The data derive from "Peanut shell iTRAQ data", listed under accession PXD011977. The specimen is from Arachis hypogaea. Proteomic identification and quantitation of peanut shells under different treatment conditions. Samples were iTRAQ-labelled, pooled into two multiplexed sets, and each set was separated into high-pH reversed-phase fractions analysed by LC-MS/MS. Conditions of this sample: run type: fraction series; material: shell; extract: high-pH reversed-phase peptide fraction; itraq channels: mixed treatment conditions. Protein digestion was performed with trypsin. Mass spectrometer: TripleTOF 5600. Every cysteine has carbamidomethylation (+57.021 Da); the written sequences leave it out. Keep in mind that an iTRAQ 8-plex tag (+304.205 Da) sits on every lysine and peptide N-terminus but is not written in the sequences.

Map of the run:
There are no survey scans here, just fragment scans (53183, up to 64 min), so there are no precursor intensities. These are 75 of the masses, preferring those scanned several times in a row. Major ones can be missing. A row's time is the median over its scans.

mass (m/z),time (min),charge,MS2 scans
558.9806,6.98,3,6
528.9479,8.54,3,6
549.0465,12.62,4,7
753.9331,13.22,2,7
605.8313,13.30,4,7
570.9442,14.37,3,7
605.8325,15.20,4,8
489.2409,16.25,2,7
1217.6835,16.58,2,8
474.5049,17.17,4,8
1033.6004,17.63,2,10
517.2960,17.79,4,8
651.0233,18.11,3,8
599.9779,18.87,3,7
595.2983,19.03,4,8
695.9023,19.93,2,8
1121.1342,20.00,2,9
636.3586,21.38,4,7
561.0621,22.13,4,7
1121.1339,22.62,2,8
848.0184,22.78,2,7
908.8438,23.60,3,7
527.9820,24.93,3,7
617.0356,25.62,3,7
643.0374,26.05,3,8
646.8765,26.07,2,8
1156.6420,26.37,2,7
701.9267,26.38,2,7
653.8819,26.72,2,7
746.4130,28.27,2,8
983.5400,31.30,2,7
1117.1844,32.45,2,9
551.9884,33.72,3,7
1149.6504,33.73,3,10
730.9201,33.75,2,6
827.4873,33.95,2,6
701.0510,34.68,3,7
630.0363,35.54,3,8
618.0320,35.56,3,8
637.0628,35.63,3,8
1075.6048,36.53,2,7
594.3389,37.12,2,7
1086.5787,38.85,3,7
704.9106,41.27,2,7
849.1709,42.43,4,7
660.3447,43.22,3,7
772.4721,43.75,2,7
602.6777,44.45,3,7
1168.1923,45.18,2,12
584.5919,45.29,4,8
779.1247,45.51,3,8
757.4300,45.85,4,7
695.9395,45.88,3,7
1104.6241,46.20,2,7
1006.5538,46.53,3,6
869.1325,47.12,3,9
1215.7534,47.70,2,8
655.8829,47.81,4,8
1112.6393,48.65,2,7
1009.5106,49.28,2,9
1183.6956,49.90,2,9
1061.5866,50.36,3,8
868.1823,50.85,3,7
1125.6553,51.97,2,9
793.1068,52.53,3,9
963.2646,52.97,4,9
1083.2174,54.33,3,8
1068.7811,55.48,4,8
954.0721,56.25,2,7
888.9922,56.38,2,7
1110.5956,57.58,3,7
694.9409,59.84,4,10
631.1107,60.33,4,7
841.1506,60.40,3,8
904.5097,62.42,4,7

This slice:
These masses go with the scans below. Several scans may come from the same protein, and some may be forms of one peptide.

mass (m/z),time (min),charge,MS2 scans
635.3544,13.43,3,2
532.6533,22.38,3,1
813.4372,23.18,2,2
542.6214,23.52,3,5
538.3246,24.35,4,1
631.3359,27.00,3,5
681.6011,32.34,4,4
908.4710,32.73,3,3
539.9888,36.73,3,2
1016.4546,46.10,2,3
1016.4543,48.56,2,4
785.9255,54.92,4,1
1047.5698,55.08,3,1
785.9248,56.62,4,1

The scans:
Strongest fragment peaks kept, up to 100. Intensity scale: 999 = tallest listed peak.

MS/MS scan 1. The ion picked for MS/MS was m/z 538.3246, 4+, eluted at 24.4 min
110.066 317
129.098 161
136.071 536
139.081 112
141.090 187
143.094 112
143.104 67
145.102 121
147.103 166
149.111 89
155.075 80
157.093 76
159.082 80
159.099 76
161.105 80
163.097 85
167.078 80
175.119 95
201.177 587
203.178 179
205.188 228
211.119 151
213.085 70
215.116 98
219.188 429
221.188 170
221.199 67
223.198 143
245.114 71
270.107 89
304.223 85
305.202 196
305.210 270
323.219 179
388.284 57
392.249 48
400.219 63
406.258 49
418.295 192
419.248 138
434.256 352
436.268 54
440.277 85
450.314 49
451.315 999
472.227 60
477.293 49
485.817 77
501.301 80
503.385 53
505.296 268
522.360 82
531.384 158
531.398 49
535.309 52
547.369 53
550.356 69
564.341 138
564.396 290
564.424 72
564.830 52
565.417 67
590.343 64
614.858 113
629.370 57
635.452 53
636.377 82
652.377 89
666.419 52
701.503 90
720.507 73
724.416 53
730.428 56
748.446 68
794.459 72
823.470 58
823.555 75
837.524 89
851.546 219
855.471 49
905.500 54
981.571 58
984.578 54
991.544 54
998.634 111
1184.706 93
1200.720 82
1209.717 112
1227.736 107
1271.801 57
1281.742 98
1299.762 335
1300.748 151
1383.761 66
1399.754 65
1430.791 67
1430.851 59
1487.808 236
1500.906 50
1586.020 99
Match: NKFETAMGVLK (confidence 99%)
Ion assignments: y1 = 451.32 | y2 = 564.40 | b1 = 419.25 | b2 = 851.55 | b3 = 998.63 | b4^2 = 564.34 | b5^2 = 614.86 | b6 = 1299.76 | b7 = 1430.79 | b8 = 1487.81 | y2-17 = 547.37 | b6-18 = 1281.74 | a2 = 823.56 | tag ion = 305.21

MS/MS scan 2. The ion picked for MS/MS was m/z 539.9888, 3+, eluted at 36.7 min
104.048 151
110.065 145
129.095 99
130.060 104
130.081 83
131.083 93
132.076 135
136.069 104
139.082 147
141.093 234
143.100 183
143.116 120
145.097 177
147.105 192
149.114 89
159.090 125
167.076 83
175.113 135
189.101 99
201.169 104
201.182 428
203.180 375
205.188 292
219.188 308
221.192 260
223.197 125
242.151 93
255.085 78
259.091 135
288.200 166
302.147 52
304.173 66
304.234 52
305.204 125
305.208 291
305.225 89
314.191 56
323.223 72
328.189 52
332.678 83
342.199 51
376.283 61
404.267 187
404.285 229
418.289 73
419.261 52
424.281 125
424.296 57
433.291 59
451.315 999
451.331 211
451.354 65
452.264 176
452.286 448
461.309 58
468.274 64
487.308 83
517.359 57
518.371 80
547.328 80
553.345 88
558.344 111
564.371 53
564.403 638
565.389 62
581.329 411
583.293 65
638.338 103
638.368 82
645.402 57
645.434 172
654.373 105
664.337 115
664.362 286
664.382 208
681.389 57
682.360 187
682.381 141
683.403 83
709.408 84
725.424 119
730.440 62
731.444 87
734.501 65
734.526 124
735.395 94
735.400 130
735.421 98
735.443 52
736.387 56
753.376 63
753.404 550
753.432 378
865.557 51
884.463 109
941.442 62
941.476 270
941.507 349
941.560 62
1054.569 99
Match: FETAMGILK (confidence 99%)
Ion assignments: y1 = 451.32 | y2 = 564.40 | y4 = 734.50 | y5 = 865.56 | b1 = 452.29 | b2 = 581.33 | b3 = 682.38 | b4 = 753.40 | b5 = 884.46 | b6 = 941.48 | b7 = 1054.57 | b3-18 = 664.36 | b4-18 = 735.40 | a1 = 424.28 | a3 = 654.37 | a4 = 725.42

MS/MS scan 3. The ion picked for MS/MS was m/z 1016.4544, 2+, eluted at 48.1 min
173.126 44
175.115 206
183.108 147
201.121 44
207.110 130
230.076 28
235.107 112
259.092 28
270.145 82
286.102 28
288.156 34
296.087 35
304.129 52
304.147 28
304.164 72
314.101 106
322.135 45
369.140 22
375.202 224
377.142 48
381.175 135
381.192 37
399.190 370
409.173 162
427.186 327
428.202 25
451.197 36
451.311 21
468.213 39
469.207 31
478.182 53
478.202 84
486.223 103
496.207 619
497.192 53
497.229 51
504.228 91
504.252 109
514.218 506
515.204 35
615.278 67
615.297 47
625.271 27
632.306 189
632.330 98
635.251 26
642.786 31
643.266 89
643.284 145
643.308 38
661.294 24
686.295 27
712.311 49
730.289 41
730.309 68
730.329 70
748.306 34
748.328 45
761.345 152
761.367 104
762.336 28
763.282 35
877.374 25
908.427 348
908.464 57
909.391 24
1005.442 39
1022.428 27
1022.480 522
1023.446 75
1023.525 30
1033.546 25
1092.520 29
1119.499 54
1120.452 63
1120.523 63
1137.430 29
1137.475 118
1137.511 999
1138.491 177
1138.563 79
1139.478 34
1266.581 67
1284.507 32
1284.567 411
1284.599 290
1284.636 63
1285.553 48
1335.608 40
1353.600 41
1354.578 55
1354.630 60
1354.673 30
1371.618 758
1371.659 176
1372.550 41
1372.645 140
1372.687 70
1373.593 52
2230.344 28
Match: unassigned

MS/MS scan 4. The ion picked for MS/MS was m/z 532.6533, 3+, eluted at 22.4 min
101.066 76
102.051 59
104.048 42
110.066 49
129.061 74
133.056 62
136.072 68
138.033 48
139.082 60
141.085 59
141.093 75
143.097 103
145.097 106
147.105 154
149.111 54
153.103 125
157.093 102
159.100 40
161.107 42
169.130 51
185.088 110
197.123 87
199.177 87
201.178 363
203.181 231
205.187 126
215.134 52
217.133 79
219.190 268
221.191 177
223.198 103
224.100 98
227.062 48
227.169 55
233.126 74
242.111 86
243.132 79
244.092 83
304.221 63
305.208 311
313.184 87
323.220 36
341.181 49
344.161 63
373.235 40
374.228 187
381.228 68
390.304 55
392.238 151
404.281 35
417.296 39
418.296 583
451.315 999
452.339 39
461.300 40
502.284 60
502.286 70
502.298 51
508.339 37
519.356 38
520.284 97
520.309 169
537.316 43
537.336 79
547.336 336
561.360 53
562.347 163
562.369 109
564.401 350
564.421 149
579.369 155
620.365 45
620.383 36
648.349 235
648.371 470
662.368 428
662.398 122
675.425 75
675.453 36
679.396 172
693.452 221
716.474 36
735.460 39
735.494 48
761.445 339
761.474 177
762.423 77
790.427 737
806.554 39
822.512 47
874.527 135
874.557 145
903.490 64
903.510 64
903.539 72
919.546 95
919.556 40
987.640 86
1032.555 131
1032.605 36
Match: LEDQLELK (confidence 99%)
Ion assignments: y1 = 451.32 | y2 = 564.40 | y3 = 693.45 | b1 = 418.30 | b2 = 547.34 | b3 = 662.37 | b4 = 790.43 | b5 = 903.51 | b6 = 1032.56 | y3-18 = 675.43 | y6-17 = 1032.61 | a1 = 390.30

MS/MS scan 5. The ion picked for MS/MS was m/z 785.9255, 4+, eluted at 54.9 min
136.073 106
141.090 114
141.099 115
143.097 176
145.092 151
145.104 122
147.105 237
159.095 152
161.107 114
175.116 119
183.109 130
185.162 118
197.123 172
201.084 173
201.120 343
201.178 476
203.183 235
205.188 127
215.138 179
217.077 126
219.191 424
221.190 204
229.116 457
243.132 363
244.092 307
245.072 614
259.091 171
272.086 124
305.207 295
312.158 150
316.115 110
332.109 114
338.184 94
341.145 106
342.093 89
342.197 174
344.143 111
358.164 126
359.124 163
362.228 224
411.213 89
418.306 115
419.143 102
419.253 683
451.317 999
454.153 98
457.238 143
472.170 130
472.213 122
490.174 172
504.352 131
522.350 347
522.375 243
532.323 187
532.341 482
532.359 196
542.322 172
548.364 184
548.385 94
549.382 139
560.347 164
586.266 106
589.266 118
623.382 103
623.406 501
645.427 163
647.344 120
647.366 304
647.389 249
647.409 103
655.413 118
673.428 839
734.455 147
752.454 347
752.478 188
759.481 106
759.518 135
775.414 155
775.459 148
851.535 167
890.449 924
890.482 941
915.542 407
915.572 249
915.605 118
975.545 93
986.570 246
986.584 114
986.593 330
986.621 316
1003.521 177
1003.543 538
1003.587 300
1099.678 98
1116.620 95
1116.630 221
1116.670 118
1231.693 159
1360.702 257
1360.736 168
Match: NLN[+0.9840]QDILDEVIEVSSDEAVETAK (confidence 98%)
Ion assignments: y1 = 451.32 | y2 = 522.35 | y3 = 623.41 | y4 = 752.45 | b1 = 419.25 | b2 = 532.34 | b3 = 647.37 | b4 = 775.41 | b5 = 890.45 | b6 = 1003.54 | b7 = 1116.62 | b9 = 1360.70 | a2 = 504.35 | a6 = 975.55 | DEA internal = 316.12 | SDE internal = 332.11 | DEV internal = 344.14 | SSDE internal = 419.14

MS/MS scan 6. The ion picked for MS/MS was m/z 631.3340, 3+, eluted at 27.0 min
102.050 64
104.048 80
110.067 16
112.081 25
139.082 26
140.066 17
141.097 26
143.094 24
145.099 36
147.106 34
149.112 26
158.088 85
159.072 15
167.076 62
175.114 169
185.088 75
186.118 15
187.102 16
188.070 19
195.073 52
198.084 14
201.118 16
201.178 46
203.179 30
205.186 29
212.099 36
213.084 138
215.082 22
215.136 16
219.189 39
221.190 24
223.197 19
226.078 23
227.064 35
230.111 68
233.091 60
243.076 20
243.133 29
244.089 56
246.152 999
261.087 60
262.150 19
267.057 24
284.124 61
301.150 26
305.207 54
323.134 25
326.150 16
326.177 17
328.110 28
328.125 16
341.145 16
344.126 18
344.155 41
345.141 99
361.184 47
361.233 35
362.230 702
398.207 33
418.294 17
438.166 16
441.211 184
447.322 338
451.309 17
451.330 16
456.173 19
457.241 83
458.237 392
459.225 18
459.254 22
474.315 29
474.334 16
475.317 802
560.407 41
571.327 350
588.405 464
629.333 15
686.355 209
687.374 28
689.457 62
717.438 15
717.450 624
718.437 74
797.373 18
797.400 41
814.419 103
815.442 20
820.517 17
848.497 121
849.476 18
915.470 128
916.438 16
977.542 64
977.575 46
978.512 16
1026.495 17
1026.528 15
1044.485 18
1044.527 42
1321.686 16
Match: GIIEMETQDIPDAR (confidence 99%)
Ion assignments: y2 = 246.15 | y3 = 361.18 | y4 = 458.24 | y5 = 571.33 | y6 = 686.36 | y7 = 814.42 | y8 = 915.47 | y9 = 1044.49 | b1 = 362.23 | b2 = 475.32 | b3 = 588.41 | b4 = 717.45 | b5 = 848.50 | b6 = 977.54 | b9 = 1321.69 | y3-17 = 344.16 | y4-17 = 441.21 | y7-17 = 797.37 | y9-18 = 1026.50 | a2 = 447.32 | a3 = 560.41 | a4 = 689.46 | PDA internal = 284.12 | TQD internal = 345.14

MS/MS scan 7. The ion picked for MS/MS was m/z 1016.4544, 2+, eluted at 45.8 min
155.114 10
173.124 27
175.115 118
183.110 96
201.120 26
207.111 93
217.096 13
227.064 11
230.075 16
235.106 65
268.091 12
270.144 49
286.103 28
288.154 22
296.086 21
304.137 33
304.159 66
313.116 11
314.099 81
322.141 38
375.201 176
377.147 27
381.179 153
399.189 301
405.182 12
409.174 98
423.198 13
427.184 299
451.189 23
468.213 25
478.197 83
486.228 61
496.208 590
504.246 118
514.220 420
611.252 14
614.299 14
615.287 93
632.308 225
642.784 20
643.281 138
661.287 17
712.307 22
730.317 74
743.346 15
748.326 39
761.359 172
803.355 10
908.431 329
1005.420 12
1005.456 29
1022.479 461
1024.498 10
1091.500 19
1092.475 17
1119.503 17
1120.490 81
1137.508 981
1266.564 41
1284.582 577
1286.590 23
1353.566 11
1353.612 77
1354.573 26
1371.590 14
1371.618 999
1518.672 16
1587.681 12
Match: no reliable match

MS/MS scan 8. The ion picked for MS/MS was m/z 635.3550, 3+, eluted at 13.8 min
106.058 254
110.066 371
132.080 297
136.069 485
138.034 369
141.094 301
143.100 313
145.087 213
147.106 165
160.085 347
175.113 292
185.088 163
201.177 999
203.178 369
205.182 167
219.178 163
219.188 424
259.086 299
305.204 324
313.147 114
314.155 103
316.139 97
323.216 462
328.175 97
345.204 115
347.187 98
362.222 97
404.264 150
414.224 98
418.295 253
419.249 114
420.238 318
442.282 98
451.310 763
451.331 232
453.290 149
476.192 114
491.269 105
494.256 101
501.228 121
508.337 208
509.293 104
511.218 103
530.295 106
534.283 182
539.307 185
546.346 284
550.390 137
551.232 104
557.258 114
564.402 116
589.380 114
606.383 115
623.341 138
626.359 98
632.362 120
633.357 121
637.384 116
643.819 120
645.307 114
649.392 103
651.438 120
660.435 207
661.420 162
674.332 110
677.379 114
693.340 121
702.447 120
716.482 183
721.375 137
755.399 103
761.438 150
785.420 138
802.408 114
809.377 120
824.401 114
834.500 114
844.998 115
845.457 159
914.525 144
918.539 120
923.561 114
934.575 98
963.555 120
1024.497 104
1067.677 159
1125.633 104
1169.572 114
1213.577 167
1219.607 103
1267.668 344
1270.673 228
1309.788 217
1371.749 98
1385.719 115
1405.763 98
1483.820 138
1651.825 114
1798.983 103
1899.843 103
Match: unassigned

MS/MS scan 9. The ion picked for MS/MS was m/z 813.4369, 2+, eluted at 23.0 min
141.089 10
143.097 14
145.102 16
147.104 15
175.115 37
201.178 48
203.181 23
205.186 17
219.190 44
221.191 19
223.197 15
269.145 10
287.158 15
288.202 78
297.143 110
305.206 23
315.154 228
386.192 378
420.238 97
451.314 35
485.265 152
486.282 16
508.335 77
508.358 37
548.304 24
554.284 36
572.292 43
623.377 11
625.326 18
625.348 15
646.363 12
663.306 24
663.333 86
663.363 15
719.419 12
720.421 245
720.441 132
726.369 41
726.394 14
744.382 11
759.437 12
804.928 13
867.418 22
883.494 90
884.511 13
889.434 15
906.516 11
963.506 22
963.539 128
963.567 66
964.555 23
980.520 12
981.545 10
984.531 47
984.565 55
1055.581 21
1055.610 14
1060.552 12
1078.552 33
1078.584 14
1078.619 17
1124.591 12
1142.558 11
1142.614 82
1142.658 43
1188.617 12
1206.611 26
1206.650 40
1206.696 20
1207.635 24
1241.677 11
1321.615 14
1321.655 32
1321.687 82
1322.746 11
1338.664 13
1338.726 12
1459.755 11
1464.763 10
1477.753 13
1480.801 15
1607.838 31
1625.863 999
Match: DQN[+0.9840]GFISAAELR (confidence 85%) or another sequence or form (confidence 15%)
Ion assignments: y2 = 288.20 | y6 = 646.36 | y7 = 759.44 | y8 = 906.52 | y9 = 963.54 | y10 = 1078.55 | y11 = 1206.61 | b1 = 420.24 | b2 = 548.30 | b3 = 663.33 | b5 = 867.42 | b6 = 980.52 | b10 = 1338.66 | y10-18 = 1060.55 | y11-18 = 1188.62 | b10-17 = 1321.62 | precursor-17^2 = 804.93 | precursor = 1625.86

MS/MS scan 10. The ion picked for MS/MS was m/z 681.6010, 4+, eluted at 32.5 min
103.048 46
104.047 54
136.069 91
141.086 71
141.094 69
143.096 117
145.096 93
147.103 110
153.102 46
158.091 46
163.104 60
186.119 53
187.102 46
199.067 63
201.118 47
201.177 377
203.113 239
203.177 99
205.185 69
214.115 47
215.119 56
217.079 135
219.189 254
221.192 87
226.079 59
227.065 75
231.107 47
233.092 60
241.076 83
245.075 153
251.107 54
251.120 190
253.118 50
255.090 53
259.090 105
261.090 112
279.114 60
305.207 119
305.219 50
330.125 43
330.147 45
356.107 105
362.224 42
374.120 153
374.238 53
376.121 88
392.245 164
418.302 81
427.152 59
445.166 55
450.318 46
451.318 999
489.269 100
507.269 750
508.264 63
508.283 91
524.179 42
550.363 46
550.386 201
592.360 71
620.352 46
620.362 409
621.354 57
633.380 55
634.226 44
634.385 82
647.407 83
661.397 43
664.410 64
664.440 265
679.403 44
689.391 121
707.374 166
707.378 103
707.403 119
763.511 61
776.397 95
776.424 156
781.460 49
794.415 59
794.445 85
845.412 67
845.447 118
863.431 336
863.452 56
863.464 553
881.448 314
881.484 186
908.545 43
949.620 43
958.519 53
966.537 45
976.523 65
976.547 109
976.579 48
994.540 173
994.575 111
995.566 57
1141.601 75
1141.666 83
Match: SDLSSSIFMEDEEADVNVK (confidence 99%)
Ion assignments: y1 = 451.32 | y2 = 550.39 | y3 = 664.44 | y4 = 763.51 | b1 = 392.25 | b2 = 507.27 | b3 = 620.35 | b4 = 707.38 | b5 = 794.42 | b6 = 881.45 | b7 = 994.54 | b8 = 1141.60 | y3-17 = 647.41 | b2-18 = 489.27 | b5-18 = 776.40 | b6-18 = 863.43 | b7-18 = 976.52 | a3 = 592.36 | a7 = 966.54 | EDE-18 internal = 356.11 | EDE internal = 374.12

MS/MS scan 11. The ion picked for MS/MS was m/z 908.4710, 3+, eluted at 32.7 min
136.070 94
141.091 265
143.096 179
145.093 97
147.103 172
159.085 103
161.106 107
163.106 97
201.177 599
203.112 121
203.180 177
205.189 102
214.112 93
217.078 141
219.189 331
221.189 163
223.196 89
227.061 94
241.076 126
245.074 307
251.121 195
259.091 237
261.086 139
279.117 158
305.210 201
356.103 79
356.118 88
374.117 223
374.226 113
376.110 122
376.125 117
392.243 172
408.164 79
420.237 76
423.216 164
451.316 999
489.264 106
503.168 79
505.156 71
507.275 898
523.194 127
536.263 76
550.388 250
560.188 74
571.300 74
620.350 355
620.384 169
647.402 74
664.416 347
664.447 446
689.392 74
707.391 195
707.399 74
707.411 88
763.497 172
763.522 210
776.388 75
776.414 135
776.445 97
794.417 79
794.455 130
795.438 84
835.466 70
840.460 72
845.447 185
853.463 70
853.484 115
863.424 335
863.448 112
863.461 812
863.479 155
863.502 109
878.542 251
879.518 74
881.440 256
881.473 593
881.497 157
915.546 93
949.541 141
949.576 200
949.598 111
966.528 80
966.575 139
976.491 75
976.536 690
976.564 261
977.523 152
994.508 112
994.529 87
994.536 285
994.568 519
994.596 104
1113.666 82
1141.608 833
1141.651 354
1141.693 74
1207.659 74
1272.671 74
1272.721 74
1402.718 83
The same neutral mass as scan 10, in a different charge state and at about the same time. Recurring here: scan 10's b4, b5, b6, b7, b8, y1, y2 and y4.
Match: SDLSSSIFMEDEEADVNVK (confidence 99%)
Ion assignments: y1 = 451.32 | y2 = 550.39 | y4 = 763.50 | y5 = 878.54 | y6 = 949.58 | y8 = 1207.66 | b1 = 392.24 | b2 = 507.28 | b3 = 620.35 | b4 = 707.39 | b5 = 794.42 | b6 = 881.44 | b7 = 994.54 | b8 = 1141.61 | y3-17 = 647.40 | b2-18 = 489.26 | b5-18 = 776.41 | b6-18 = 863.45 | b7-18 = 976.54 | a6 = 853.46 | EDE internal = 374.12 | MEDE internal = 505.16

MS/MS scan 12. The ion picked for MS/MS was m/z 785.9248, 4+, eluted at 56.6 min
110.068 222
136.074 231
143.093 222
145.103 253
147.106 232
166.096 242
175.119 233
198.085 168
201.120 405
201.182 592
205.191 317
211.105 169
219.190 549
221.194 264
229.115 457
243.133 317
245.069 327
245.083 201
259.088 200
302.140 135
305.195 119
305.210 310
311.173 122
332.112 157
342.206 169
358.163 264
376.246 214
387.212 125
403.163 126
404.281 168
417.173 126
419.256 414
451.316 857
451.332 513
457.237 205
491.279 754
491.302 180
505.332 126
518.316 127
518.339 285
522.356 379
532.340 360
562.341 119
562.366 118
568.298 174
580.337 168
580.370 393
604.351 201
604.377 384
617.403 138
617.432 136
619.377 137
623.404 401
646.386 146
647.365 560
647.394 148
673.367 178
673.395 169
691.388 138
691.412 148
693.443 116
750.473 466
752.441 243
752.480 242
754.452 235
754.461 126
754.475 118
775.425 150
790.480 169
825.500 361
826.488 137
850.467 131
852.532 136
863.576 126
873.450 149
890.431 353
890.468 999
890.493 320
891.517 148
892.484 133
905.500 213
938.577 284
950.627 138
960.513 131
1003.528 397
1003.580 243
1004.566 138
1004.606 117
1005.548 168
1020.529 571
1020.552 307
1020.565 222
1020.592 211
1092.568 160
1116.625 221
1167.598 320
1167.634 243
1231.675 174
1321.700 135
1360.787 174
Same precursor as scan 5, but 2 min later. Shared peaks include that scan's b3, b4, b6, b7, y1, y2, y3 and y4.
Match: NLN[+0.9840]QDILDEVIEVSSDEAVETAK (confidence 95%)
Ion assignments: y1 = 451.32 | y2 = 522.36 | y3 = 623.40 | y4 = 752.44 | b1 = 419.26 | b2 = 532.34 | b3 = 647.37 | b4 = 775.43 | b6 = 1003.53 | b7 = 1116.63 | y2-17 = 505.33 | a3 = 619.38 | SDE internal = 332.11 | LDE internal = 358.16 | tag ion = 305.21

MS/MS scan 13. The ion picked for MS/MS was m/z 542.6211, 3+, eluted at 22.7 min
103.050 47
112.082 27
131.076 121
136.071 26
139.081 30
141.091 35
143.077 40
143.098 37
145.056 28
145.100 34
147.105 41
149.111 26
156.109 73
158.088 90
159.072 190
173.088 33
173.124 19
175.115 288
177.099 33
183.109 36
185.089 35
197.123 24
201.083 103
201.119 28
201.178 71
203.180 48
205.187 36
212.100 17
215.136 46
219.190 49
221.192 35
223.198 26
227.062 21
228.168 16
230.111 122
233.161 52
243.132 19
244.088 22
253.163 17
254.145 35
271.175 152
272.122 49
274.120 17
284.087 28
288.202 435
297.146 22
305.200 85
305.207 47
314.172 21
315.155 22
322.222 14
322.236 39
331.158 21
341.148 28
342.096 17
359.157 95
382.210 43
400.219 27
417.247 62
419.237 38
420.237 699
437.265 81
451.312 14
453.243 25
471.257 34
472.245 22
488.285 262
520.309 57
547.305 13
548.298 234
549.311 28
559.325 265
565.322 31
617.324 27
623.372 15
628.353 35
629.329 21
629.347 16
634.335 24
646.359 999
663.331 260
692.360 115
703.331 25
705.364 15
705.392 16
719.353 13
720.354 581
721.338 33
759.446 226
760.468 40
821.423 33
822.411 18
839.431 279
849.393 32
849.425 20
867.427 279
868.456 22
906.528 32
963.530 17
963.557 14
The same neutral mass as scan 9, in a different charge state and at about the same time. Shared peaks include scan 9's b2, b3, b5, y2, y6, y7, y8 and y9.
Match: DQN[+0.9840]GFISAAELR (confidence 99%)
Ion assignments: y2 = 288.20 | y3 = 417.25 | y4 = 488.29 | y5 = 559.33 | y6 = 646.36 | y7 = 759.45 | y8 = 906.53 | y9 = 963.53 | b1 = 420.24 | b2 = 548.30 | b3 = 663.33 | b4 = 720.35 | b5 = 867.43 | y2-17 = 271.18 | y3-17 = 400.22 | y4-17 = 471.26 | y6-18 = 628.35 | y6-17 = 629.33 | b4-17 = 703.33 | b5-18 = 849.39 | a2 = 520.31 | a4 = 692.36 | a5 = 839.43 | AEL internal = 314.17 | SAAE internal = 359.16

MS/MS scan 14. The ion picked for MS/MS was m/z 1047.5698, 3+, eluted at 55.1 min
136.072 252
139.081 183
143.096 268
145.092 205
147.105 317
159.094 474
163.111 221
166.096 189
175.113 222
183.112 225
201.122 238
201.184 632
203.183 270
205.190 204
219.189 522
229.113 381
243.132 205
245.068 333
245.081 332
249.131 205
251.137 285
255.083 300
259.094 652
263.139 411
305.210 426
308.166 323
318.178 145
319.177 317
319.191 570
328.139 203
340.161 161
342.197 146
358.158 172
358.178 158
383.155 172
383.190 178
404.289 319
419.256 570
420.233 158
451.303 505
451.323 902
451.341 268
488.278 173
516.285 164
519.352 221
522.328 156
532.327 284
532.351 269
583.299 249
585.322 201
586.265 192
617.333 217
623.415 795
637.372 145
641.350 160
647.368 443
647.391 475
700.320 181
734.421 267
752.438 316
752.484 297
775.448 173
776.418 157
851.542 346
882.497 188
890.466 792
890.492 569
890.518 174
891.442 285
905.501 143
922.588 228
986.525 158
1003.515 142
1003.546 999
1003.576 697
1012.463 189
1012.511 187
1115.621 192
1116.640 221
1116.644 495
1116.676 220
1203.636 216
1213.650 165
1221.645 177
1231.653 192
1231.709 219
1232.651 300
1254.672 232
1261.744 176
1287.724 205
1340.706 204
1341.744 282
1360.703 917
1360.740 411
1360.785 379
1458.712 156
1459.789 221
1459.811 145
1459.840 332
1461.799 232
The same neutral mass as scan 5, in a different charge state and at about the same time. Recurring here: scan 5's b3, b5, b6, b7, b9, y1, y3 and y4.
Match: NLN[+0.9840]QDILDEVIEVSSDEAVETAK (confidence 95%)
Ion assignments: y1 = 451.32 | y3 = 623.42 | y4 = 752.44 | y10 = 1340.71 | b1 = 419.26 | b2 = 532.35 | b3 = 647.37 | b5 = 890.47 | b6 = 1003.55 | b7 = 1116.64 | b8 = 1231.65 | b9 = 1360.70 | b10 = 1459.79 | y4-18 = 734.42 | b6-17 = 986.53 | b8-18 = 1213.65

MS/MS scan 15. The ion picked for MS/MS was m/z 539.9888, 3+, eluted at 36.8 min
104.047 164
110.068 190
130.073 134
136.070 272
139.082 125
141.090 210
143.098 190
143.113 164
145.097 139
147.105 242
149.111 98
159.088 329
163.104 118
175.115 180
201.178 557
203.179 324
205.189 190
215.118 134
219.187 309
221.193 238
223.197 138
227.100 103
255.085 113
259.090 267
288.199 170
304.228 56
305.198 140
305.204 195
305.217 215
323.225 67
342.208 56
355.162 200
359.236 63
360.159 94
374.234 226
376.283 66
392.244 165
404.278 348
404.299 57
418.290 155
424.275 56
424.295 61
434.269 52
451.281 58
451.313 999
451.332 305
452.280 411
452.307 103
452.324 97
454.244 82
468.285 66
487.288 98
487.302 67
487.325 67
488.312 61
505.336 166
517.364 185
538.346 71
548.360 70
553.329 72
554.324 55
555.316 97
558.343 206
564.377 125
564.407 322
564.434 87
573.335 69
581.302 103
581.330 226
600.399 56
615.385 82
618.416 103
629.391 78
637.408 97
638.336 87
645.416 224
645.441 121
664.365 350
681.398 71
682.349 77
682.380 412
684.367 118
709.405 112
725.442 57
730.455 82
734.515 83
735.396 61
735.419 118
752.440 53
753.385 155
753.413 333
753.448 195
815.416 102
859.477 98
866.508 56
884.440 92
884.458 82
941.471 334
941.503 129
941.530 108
The same precursor as scan 2 and at about the same time. Shared peaks include that scan's b1, b2, b3, b4, b6, y1, y2 and y4.
Match: FETAMGILK (confidence 99%)
Ion assignments: y1 = 451.31 | y2 = 564.41 | y4 = 734.52 | b1 = 452.28 | b2 = 581.33 | b3 = 682.38 | b4 = 753.41 | b5 = 884.44 | b6 = 941.47 | b3-18 = 664.37 | b4-18 = 735.40 | a1 = 424.30 | a2 = 553.33 | tag ion = 305.22

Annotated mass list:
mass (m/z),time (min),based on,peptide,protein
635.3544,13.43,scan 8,unknown,-
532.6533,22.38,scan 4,LEDQLELK,"ATP synthase 24 kDa subunit, mitochondrial (A0A445DS79)"
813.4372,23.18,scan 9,DQN[+0.9840]GFISAAELR,CAM
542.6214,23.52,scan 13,DQN[+0.9840]GFISAAELR,CAM
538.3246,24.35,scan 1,NKFETAMGVLK,"ATP synthase 24 kDa subunit, mitochondrial (A0A445DS79)"
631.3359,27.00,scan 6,GIIEMETQDIPDAR,"ATP synthase 24 kDa subunit, mitochondrial (A0A445DS79)"
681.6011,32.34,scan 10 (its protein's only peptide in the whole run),SDLSSSIFMEDEEADVNVK,tyrosine--tRNA ligase (A0A445E7G1) (rests on one peptide)
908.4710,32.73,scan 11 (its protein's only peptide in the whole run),SDLSSSIFMEDEEADVNVK,tyrosine--tRNA ligase (A0A445E7G1) (rests on one peptide)
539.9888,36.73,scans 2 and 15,FETAMGILK,"a variant or close relative of ATP synthase 24 kDa subunit, mitochondrial (A0A445DS79)"
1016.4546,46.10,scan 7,unknown,-
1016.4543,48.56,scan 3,unknown,-
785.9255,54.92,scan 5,NLN[+0.9840]QDILDEVIEVSSDEAVETAK,Cysteine synthase (A0A444ZW85)
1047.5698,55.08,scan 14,NLN[+0.9840]QDILDEVIEVSSDEAVETAK,Cysteine synthase (A0A444ZW85)
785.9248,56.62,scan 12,NLN[+0.9840]QDILDEVIEVSSDEAVETAK,Cysteine synthase (A0A444ZW85)

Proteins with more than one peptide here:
- Scans 1, 2, 4, 6 and 15: 4 peptides of ATP synthase 24 kDa subunit, mitochondrial (Ahy_A03g011981, A0A445DS79) or of its close relatives.